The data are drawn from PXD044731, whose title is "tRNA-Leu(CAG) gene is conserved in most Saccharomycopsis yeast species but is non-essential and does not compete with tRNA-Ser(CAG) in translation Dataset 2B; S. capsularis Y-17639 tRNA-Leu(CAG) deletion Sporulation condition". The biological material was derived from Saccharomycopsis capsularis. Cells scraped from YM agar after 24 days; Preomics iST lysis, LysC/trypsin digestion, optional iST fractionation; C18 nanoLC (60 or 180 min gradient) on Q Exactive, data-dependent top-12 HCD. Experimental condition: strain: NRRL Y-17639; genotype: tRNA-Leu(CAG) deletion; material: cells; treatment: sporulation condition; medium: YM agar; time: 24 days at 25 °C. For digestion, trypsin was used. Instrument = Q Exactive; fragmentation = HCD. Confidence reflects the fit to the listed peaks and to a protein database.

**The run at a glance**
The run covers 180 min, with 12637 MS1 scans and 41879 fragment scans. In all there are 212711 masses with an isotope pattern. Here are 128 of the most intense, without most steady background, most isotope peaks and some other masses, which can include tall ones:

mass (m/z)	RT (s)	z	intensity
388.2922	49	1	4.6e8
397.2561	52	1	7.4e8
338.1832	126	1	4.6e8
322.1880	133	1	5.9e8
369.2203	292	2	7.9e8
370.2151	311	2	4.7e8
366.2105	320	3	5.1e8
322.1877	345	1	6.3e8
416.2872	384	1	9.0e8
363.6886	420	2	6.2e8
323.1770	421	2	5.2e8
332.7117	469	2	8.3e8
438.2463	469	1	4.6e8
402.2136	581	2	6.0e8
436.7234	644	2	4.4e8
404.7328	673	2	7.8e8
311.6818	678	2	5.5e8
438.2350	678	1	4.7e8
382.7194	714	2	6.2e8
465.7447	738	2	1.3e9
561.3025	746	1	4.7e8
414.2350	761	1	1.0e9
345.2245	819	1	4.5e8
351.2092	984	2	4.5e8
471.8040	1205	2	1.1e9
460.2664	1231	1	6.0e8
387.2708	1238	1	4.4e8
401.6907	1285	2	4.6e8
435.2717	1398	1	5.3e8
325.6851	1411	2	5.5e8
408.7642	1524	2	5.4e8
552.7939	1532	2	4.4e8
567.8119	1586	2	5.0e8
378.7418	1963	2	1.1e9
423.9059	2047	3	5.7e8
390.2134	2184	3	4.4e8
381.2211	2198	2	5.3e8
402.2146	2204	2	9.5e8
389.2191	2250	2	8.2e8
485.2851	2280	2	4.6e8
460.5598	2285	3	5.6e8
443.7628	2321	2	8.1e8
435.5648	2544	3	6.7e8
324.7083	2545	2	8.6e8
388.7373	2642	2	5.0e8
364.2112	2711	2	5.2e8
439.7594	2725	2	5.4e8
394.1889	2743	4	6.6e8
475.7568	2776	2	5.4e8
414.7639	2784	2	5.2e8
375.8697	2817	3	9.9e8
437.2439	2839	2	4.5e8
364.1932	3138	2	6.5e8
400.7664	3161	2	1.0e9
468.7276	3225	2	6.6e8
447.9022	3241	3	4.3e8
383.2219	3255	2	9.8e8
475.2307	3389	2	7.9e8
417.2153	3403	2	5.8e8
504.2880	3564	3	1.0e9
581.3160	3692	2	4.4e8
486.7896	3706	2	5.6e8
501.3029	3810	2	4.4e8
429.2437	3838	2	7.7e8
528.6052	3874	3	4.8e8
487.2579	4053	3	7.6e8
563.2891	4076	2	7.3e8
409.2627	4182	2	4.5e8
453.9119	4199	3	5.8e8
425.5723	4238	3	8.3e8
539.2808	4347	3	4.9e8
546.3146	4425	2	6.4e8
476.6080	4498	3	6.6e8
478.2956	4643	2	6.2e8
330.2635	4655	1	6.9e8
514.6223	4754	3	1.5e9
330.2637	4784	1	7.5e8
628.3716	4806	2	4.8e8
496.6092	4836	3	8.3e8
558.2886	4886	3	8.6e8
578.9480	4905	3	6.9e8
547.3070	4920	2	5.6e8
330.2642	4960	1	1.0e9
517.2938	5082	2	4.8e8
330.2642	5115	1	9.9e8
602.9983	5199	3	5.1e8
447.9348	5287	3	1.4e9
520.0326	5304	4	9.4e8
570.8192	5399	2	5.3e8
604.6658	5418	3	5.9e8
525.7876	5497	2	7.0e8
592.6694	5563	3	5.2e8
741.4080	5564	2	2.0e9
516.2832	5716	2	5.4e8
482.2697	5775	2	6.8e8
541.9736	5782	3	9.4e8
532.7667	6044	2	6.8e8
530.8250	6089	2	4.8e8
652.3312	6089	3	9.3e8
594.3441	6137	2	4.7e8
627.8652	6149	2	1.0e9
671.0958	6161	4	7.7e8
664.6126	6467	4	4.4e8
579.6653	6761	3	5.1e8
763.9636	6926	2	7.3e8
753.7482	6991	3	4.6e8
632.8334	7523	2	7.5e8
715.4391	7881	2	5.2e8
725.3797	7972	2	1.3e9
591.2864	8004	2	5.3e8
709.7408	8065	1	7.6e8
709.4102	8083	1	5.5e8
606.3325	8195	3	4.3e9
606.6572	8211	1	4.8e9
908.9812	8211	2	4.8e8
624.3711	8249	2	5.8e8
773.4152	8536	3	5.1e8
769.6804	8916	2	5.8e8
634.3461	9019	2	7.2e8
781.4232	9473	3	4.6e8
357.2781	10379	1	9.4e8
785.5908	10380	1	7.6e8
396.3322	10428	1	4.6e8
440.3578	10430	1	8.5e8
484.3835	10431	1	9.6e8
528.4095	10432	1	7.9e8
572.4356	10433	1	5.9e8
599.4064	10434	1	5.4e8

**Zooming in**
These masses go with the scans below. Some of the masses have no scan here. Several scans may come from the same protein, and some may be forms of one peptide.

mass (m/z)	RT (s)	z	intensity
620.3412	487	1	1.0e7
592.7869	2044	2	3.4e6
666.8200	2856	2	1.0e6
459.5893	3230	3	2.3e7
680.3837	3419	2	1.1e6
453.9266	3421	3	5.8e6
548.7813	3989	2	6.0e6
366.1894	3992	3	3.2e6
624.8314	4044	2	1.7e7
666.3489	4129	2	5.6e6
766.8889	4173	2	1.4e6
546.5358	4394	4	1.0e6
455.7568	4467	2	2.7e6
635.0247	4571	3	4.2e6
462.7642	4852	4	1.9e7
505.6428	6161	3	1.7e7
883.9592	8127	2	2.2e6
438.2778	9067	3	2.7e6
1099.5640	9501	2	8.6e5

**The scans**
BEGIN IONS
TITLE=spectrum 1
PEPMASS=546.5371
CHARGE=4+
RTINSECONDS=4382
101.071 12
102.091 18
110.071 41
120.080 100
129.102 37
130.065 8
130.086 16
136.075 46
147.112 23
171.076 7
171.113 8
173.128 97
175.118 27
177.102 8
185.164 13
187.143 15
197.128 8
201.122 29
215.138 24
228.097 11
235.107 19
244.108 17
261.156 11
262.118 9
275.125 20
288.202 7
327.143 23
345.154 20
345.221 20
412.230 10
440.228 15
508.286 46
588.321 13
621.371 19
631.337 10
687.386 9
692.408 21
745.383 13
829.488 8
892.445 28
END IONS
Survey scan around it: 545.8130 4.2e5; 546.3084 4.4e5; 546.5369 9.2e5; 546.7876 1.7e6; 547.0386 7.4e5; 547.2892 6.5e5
Proposed peptides: {"HHITVVGATSGDTGSAAIYGLR": "90%"}
Protein: Threonine synthase (DASC09_055930, A0AAV5QU10, Saccharomycopsis crataegensis)
Fragment annotation: 110.071 immonium H; 136.075 immonium Y; 175.118 y_1; 275.125 b_2; 288.202 y_2; 345.221 y_3; 508.286 y_4; 588.321 b_5; 621.371 y_5; 687.386 b_6; 692.408 y_6

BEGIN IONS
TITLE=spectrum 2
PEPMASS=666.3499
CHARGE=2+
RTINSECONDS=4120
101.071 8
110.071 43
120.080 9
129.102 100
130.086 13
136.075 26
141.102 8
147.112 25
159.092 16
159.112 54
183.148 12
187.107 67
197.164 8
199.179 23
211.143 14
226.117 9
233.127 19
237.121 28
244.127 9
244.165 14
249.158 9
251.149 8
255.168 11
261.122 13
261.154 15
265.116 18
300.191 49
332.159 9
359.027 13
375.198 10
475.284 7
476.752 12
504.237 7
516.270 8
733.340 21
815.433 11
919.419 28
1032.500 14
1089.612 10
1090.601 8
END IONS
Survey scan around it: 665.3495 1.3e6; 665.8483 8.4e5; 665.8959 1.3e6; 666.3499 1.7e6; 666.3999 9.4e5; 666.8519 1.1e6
Proposed peptides: {"SVIIWTQENNK": "99%"}
Protein: GTPase-activating protein (DASC09_050690, A0AAV5QSK8, Saccharomycopsis crataegensis)
Fragment annotation: 101.071 immonium Q; 129.102 y_1-H2O; 130.086 y_1-NH3; 147.112 y_1; 159.092 immonium W; 159.112 a_2; 187.107 b_2; 244.127 y_2-NH3; 261.154 y_2; 300.191 b_3; 375.198 y_3; 504.237 y_4; 733.340 y_6; 919.419 y_7; 1032.500 y_8

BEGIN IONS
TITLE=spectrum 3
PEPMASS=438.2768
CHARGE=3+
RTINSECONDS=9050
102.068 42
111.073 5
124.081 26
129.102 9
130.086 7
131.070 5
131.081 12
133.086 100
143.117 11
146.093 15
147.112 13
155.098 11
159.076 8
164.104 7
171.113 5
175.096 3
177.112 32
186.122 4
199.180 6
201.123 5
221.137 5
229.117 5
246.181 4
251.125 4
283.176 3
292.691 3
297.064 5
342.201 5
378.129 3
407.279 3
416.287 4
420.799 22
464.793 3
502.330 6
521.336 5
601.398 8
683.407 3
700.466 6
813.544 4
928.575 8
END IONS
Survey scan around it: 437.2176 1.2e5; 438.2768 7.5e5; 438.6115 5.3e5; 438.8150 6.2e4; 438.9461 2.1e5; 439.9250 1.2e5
Proposed peptides: {"TGLLDLVK[Carbamidomethyl]GLVK": "75%"}
Protein: Bifunctional phosphoribosylaminoimidazolecarboxamide formyltransferase/IMP cyclohydrolase (DASC09_018750, A0AAV5QJJ6, Saccharomycopsis crataegensis), if the peptide is right
Fragment annotation: 129.102 y_1-H2O; 130.086 y_1-NH3; 131.081 a_2; 147.112 y_1; 159.076 b_2; 246.181 y_2; 292.691 y_5-NH3²⁺; 342.201 int(LLD); 407.279 y_7²⁺; 416.287 y_4; 464.793 y_8²⁺; 521.336 y_9²⁺; 601.398 y_5; 700.466 y_6; 813.544 y_7; 928.575 y_8

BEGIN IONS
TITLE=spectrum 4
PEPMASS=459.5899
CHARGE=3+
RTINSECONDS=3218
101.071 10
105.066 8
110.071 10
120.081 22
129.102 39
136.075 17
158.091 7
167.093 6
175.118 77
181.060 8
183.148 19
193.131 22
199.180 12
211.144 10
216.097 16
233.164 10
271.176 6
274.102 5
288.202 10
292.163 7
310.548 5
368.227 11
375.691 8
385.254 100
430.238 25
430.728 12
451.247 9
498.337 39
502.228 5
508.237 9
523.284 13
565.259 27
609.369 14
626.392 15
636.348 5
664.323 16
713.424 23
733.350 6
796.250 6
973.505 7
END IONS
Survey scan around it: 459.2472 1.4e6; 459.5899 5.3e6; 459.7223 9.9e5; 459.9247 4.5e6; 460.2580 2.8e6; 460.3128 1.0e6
Proposed peptides: {"KYSEGVSQLPLR": "99%"}
Protein: Bifunctional phosphoribosylaminoimidazolecarboxamide formyltransferase/IMP cyclohydrolase (DASC09_018750, A0AAV5QJJ6, Saccharomycopsis crataegensis)
Fragment annotation: 101.071 immonium Q; 136.075 immonium Y; 158.091 y_1-NH3; 175.118 y_1; 183.148 int(LP-CO); 193.131 y_3²⁺; 211.144 int(LP); 216.097 int(SQ); 271.176 y_2-NH3; 274.102 int(SEG); 288.202 y_2; 292.163 b_2; 368.227 y_3-NH3; 385.254 y_3; 498.337 y_4; 508.237 b_4; 565.259 b_5; 609.369 y_5-NH3; 626.392 y_5; 664.323 b_6; 713.424 y_6; 733.350 b_7-H2O

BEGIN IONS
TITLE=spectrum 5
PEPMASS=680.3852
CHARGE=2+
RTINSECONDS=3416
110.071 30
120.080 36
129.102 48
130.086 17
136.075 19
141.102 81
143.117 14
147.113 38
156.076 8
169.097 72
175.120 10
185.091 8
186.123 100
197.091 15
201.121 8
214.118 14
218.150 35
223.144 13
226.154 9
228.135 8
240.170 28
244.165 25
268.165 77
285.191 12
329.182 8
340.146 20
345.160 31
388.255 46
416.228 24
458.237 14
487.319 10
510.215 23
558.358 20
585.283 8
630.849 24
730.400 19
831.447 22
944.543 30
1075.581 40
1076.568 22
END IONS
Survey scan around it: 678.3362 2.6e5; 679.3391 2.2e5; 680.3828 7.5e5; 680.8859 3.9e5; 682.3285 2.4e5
Proposed peptides: {"VK[Carbamidomethyl]MLTGDAVGIAK": "90%"}
Protein: Plasma membrane ATPase (DASC09_048750, A0AAV5QTI6, Saccharomycopsis crataegensis)
Fragment annotation: 129.102 y_1-H2O; 130.086 y_1-NH3; 147.113 y_1; 201.121 y_2-NH3; 218.150 y_2; 228.135 int(AVG); 268.165 b_2-NH3; 285.191 b_2; 388.255 y_4; 416.228 b_3; 487.319 y_5; 558.358 y_6; 630.849 y_12²⁺; 730.400 y_8; 831.447 y_9; 944.543 y_10; 1075.581 y_11

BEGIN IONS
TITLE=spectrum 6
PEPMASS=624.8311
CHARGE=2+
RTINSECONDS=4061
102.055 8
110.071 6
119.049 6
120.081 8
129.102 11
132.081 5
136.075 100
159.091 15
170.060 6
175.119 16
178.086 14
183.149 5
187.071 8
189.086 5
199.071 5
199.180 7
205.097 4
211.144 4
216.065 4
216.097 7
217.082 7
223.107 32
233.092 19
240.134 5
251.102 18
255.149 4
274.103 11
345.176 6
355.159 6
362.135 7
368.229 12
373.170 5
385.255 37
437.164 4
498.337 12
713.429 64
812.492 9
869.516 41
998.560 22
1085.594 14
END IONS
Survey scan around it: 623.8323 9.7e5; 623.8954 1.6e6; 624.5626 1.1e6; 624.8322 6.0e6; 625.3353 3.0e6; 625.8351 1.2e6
Relative to scan 4, the neutral mass is about 128.10 Da lighter. The peaks in common include that scan's y_1, y_3, y_4 and y_6. Shifted by that mass: scan 4's b_5 to 437.164 (b_4 here).
Proposed peptides: {"YSEGVSQLPLR": "99%"}
Protein: Bifunctional phosphoribosylaminoimidazolecarboxamide formyltransferase/IMP cyclohydrolase (DASC09_018750, A0AAV5QJJ6, Saccharomycopsis crataegensis)
Fragment annotation: 102.055 immonium E; 136.075 immonium Y; 175.119 y_1; 183.149 int(LP-CO); 187.071 int(EG); 189.086 int(SE-CO); 199.071 int(SE-H2O); 211.144 int(LP); 216.097 int(SQ); 217.082 int(SE); 223.107 a_2; 233.092 b_2-H2O; 251.102 b_2; 274.103 int(SEG); 362.135 b_3-H2O; 368.229 y_3-NH3; 373.170 int(SEGV); 385.255 y_3; 437.164 b_4; 498.337 y_4; 713.429 y_6; 812.492 y_7; 869.516 y_8; 998.560 y_9; 1085.594 y_10

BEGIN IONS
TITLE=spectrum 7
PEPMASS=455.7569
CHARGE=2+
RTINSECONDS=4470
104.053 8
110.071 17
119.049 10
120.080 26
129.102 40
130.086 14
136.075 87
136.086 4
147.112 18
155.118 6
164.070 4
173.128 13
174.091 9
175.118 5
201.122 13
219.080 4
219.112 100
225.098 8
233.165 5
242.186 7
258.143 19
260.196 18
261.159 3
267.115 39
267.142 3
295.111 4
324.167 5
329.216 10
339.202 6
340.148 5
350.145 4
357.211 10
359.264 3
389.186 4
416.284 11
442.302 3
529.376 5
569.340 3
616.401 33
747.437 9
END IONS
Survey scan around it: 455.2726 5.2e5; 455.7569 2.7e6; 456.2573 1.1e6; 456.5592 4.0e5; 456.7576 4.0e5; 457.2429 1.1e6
Proposed peptides: {"FM[Oxidation]SIGVIK": "95%"}
Protein: Tetratricopeptide repeat-containing protein (DASC09_062630, A0AAV5QWK6, Saccharomycopsis crataegensis)
Fragment annotation: 104.053 immonium M; 120.080 immonium F; 129.102 y_1-H2O; 130.086 y_1-NH3; 147.112 y_1; 242.186 y_2-H2O; 258.143 int(SIG); 260.196 y_2; 267.115 a_2; 295.111 b_2; 357.211 int(SIGV); 359.264 y_3; 416.284 y_4; 616.401 y_6

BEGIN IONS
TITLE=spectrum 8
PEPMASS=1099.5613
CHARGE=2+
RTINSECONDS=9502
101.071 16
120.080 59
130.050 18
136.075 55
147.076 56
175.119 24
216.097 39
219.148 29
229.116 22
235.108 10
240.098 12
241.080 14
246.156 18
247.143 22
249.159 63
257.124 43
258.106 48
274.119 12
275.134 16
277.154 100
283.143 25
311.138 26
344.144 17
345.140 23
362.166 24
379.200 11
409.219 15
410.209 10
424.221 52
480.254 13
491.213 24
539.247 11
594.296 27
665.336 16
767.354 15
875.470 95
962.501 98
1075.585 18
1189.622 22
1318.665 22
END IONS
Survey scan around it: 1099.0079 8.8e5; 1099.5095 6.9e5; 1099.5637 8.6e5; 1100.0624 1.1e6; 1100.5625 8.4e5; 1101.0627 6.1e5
Proposed peptides: {"IYFVQ[Deamidated]DIENLSPLANAYAR": "80%", "IYFVQDIENLSPLANAYAR via the M+1 peak": "10%"}
Protein: Bifunctional phosphoribosylaminoimidazolecarboxamide formyltransferase/IMP cyclohydrolase (DASC09_018750, A0AAV5QJJ6, Saccharomycopsis crataegensis)
Fragment annotation (top candidate): 120.080 immonium F; 136.075 immonium Y; 175.119 y_1; 219.148 int(FV-CO); 229.116 int(VQ[Deamidated]); 235.108 int(AY); 246.156 y_2; 247.143 int(FV); 249.159 a_2; 257.124 int(ANA); 277.154 b_2; 283.143 int(YF-CO); 311.138 int(YF); 344.144 int(VQ[Deamidated]D); 409.219 y_3; 424.221 b_3; 480.254 y_4; 491.213 int(FVQ[Deamidated]D); 539.247 int(YFVQ[Deamidated]); 594.296 y_5; 665.336 y_6; 767.354 b_6; 875.470 y_8; 962.501 y_9; 1075.585 y_10; 1189.622 y_11; 1318.665 y_12

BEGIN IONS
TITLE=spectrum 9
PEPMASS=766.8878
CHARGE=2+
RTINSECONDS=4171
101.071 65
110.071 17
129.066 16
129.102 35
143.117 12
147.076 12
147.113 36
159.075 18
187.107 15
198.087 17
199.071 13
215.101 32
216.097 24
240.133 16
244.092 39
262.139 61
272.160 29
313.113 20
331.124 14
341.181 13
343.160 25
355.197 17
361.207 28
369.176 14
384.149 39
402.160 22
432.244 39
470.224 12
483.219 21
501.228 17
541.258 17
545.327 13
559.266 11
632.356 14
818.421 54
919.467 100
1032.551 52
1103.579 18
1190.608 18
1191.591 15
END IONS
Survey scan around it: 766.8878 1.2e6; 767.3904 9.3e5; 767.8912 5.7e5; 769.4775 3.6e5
Proposed peptides: {"VDQSAITGESLAVDK": "99%"}
Protein: Plasma membrane ATPase (DASC09_048750, A0AAV5QTI6, Saccharomycopsis crataegensis)
Fragment annotation: 101.071 immonium Q; 129.102 y_1-H2O; 147.113 y_1; 159.075 int(SA); 187.107 a_2; 198.087 int(QS-H2O); 215.101 b_2; 216.097 int(QS); 244.092 int(DQ); 262.139 y_2; 272.160 int(SAI); 313.113 int(DQS-H2O); 331.124 int(DQS); 343.160 b_3; 361.207 y_3; 402.160 int(DQSA); 432.244 y_4; 483.219 b_5-H2O; 501.228 b_5; 545.327 y_5; 632.356 y_6; 818.421 y_8; 919.467 y_9; 1032.551 y_10; 1103.579 y_11; 1190.608 y_12

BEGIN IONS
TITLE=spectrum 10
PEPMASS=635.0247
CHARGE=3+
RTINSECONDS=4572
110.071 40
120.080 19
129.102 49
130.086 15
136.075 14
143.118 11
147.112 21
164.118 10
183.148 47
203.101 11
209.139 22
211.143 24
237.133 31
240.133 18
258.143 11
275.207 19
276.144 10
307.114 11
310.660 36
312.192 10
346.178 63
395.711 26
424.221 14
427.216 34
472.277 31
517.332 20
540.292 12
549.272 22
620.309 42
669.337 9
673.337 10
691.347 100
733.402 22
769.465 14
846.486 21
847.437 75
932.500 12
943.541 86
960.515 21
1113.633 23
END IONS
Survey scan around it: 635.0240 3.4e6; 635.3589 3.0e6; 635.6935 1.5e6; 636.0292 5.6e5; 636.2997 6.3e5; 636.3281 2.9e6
Proposed peptides: none found

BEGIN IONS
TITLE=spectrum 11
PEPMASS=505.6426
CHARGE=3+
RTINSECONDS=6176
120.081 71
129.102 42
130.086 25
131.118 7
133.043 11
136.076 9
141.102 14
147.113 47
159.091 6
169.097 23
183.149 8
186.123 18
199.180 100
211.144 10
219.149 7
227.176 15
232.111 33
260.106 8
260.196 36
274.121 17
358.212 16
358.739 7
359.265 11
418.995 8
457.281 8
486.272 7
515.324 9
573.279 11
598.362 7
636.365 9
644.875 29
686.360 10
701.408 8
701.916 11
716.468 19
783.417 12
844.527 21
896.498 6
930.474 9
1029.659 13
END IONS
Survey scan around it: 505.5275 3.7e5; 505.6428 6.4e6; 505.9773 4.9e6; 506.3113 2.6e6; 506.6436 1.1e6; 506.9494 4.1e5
Proposed peptides: {"IIC[Carbamidomethyl]VK[Carbamidomethyl]GAPLFVLK": "75%"}
Protein: Plasma membrane ATPase (DASC09_048750, A0AAV5QTI6, Saccharomycopsis crataegensis), if the peptide is right
Fragment annotation: 120.081 immonium F; 129.102 y_1-H2O; 130.086 y_1-NH3; 133.043 immonium C(cam); 141.102 int(AP-CO); 147.113 y_1; 169.097 int(AP); 183.149 int(PL-CO); 199.180 a_2; 211.144 int(PL); 227.176 b_2; 232.111 int(C[Carbamidomethyl]V-CO); 260.106 int(C[Carbamidomethyl]V); 260.196 y_2; 274.121 int(IC[Carbamidomethyl]); 358.212 int(PLF); 358.739 y_6²⁺; 359.265 y_3; 457.281 int(PLFV); 486.272 b_4; 515.324 y_9²⁺; 636.365 y_11-NH3²⁺; 644.875 y_11²⁺; 701.408 y_12²⁺; 701.916 y_12²⁺ M+1; 716.468 y_6; 844.527 y_8; 896.498 b_8

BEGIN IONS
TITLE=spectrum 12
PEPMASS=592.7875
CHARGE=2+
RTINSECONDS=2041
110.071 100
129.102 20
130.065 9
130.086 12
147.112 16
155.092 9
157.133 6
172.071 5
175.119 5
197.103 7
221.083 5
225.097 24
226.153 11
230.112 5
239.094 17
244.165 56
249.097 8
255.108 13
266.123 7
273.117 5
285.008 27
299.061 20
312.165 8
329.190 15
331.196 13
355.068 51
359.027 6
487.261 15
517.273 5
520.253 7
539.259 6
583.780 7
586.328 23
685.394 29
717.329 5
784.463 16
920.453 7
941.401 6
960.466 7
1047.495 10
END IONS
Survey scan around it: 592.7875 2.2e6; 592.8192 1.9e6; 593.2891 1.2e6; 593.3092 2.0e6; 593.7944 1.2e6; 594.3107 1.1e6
Proposed peptides: {"HSTNLN[Deamidated]WSPK": "50%", "HSTN[Deamidated]LNWSPK": "45%"}
Protein: Eukaryotic translation initiation factor 3 subunit B (PRT1, A0AAV5QE10, Saccharomycopsis crataegensis)
Fragment annotation (top candidate): 110.071 immonium H; 129.102 y_1-H2O; 130.086 y_1-NH3; 147.112 y_1; 197.103 a_2; 225.097 b_2; 226.153 y_2-H2O; 244.165 y_2; 331.196 y_3; 517.273 y_4; 583.780 parent-H2O²⁺; 941.401 b_8; 960.466 y_8; 1047.495 y_9

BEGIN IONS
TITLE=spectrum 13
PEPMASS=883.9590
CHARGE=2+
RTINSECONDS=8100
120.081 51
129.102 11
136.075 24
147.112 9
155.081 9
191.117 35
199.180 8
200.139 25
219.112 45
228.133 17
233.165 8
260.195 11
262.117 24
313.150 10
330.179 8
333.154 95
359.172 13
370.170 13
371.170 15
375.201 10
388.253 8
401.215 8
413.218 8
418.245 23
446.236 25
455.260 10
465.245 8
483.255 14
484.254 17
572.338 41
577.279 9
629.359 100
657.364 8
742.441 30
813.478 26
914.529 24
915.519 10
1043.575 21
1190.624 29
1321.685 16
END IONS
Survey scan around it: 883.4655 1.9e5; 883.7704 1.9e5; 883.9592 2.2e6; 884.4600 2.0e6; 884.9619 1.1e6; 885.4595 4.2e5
Proposed peptides: {"AFNLMFETAIGPSGALK": "99%"}
Protein: glycine--tRNA ligase (DASC09_035270, A0AAV5QNU7, Saccharomycopsis crataegensis)
Fragment annotation: 120.081 immonium F; 129.102 y_1-H2O; 147.112 y_1; 155.081 int(GP); 191.117 a_2; 200.139 int(NL-CO); 219.112 b_2; 228.133 int(NL); 260.195 y_2; 262.117 int(FN); 313.150 int(PSGA); 333.154 b_3; 359.172 int(NLM); 375.201 int(FNL); 388.253 y_4; 418.245 a_4; 446.236 b_4; 572.338 y_6; 577.279 b_5; 629.359 y_7; 742.441 y_8; 813.478 y_9; 914.529 y_10; 1043.575 y_11; 1190.624 y_12; 1321.685 y_13

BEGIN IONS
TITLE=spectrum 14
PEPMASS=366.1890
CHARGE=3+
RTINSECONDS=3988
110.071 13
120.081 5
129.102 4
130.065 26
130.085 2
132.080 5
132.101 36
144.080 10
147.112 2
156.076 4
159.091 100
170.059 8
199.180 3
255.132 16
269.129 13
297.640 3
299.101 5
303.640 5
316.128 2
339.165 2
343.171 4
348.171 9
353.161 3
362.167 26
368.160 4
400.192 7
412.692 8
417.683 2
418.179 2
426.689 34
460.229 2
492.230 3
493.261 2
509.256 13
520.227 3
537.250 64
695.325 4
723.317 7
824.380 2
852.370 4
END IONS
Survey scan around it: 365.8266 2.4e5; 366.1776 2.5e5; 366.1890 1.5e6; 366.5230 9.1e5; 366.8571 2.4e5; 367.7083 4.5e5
Proposed peptides: {"RGEGHWEIL": "99%"}
Protein: Plasma membrane ATPase (DASC09_048750, A0AAV5QTI6, Saccharomycopsis crataegensis)
Fragment annotation: 110.071 immonium H; 132.101 y_1; 159.091 immonium W; 269.129 b_5²⁺; 316.128 int(WE); 343.171 b_3; 353.161 b_6-H2O²⁺; 362.167 b_6²⁺; 400.192 b_4; 417.683 b_7-H2O²⁺; 418.179 b_7-NH3²⁺; 426.689 b_7²⁺; 509.256 a_5; 520.227 b_5-NH3; 537.250 b_5; 824.380 a_7; 852.370 b_7

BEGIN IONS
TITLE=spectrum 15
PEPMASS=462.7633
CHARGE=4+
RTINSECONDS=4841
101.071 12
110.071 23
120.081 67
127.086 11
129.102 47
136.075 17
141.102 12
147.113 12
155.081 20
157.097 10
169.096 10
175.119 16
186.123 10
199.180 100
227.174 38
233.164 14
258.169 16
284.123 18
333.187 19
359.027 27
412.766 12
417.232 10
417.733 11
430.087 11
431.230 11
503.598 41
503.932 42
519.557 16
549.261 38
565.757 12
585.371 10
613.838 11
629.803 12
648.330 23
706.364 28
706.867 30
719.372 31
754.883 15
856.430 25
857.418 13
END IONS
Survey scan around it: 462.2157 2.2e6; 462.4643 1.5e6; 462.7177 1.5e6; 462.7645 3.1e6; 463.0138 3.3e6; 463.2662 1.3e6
Proposed peptides: {"LILPGELAK[Carbamidomethyl]HAVSEGTR": "65%"}
Protein: Histone H2B (DASC09_058670, A0AAV5QUR4, Saccharomycopsis crataegensis), if the peptide is right
Fragment annotation: 110.071 immonium H; 127.086 int(PG-CO); 155.081 int(PG); 175.119 y_1; 199.180 a_2; 227.174 b_2; 284.123 int(PGE); 333.187 y_3; 503.598 y_14³⁺; 503.932 y_14³⁺ M+1; 549.261 y_5; 648.330 y_6; 706.364 y_13²⁺; 706.867 y_13²⁺ M+1; 719.372 y_7; 754.883 y_14²⁺; 856.430 y_8

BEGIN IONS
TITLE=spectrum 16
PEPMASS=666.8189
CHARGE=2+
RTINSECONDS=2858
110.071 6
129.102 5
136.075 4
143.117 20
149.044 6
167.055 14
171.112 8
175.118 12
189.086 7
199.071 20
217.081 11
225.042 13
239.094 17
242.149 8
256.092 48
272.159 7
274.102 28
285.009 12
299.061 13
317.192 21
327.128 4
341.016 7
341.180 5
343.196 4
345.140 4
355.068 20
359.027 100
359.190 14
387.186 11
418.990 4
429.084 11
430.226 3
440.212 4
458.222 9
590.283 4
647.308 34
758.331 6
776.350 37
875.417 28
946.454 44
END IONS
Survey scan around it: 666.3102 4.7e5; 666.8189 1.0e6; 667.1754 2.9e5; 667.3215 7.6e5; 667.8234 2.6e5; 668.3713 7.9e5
Proposed peptides: {"DTGIAVEGASDAAR": "99%"}
Protein: Plasma membrane ATPase (DASC09_048750, A0AAV5QTI6, Saccharomycopsis crataegensis)
Fragment annotation: 143.117 int(GI-CO); 171.112 int(GI); 175.118 y_1; 189.086 a_2; 199.071 b_2-H2O; 217.081 b_2; 242.149 int(GIA); 256.092 b_3-H2O; 272.159 int(TGI); 274.102 b_3; 317.192 y_3; 343.196 int(TGIA); 345.140 int(EGAS); 359.190 a_4; 387.186 b_4; 430.226 a_5; 440.212 b_5-H2O; 458.222 b_5; 590.283 y_6; 647.308 y_7; 776.350 y_8; 875.417 y_9; 946.454 y_10

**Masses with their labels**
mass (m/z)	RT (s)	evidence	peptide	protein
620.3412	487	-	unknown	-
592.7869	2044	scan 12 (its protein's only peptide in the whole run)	HSTNLN[Deamidated]WSPK (site uncertain)	PRT1 (rests on one peptide)
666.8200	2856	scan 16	DTGIAVEGASDAAR	Plasma membrane ATPase (A0AAV5QTI6)
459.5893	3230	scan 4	KYSEGVSQLPLR	Bifunctional phosphoribosylaminoimidazolecarboxamide formyltransferase/IMP cyclohydrolase (A0AAV5QJJ6)
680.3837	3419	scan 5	VK[Carbamidomethyl]MLTGDAVGIAK	Plasma membrane ATPase (A0AAV5QTI6)
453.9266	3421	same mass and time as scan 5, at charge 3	VK[Carbamidomethyl]MLTGDAVGIAK	Plasma membrane ATPase (A0AAV5QTI6)
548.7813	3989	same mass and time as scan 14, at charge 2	RGEGHWEIL	Plasma membrane ATPase (A0AAV5QTI6)
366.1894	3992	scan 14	RGEGHWEIL	Plasma membrane ATPase (A0AAV5QTI6)
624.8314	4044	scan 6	YSEGVSQLPLR	Bifunctional phosphoribosylaminoimidazolecarboxamide formyltransferase/IMP cyclohydrolase (A0AAV5QJJ6)
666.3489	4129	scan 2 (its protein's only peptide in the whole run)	SVIIWTQENNK	GTPase-activating protein (A0AAV5QSK8) (rests on one peptide)
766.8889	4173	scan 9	VDQSAITGESLAVDK	Plasma membrane ATPase (A0AAV5QTI6)
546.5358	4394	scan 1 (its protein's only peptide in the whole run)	HHITVVGATSGDTGSAAIYGLR	Threonine synthase (A0AAV5QU10) (rests on one peptide)
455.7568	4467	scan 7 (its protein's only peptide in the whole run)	FM[Oxidation]SIGVIK	Tetratricopeptide repeat-containing protein (A0AAV5QWK6) (rests on one peptide)
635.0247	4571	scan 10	unknown	-
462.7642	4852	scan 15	LILPGELAK[Carbamidomethyl]HAVSEGTR (uncertain)	Histone H2B (A0AAV5QUR4), if the peptide is right
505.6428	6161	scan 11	IIC[Carbamidomethyl]VK[Carbamidomethyl]GAPLFVLK (uncertain)	Plasma membrane ATPase (A0AAV5QTI6), if the peptide is right
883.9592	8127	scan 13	AFNLMFETAIGPSGALK	glycine--tRNA ligase (A0AAV5QNU7)
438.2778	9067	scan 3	TGLLDLVK[Carbamidomethyl]GLVK (uncertain)	Bifunctional phosphoribosylaminoimidazolecarboxamide formyltransferase/IMP cyclohydrolase (A0AAV5QJJ6), if the peptide is right
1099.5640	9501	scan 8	IYFVQ[Deamidated]DIENLSPLANAYAR (uncertain)	Bifunctional phosphoribosylaminoimidazolecarboxamide formyltransferase/IMP cyclohydrolase (A0AAV5QJJ6)

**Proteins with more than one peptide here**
- Scans 4, 6 and 8: 3 peptides of Bifunctional phosphoribosylaminoimidazolecarboxamide formyltransferase/IMP cyclohydrolase (DASC09_018750, A0AAV5QJJ6, Saccharomycopsis crataegensis). These scans cover residues 193-204 and 283-301 of its 589 residues. Scan 3 may belong here too.
- Scans 5, 9, 14 and 16: 4 peptides of Plasma membrane ATPase (DASC09_048750, A0AAV5QTI6, Saccharomycopsis crataegensis). These scans cover residues 207-221, 501-509, 536-548 and 628-641 of its 900 residues. Scan 11 may belong here too.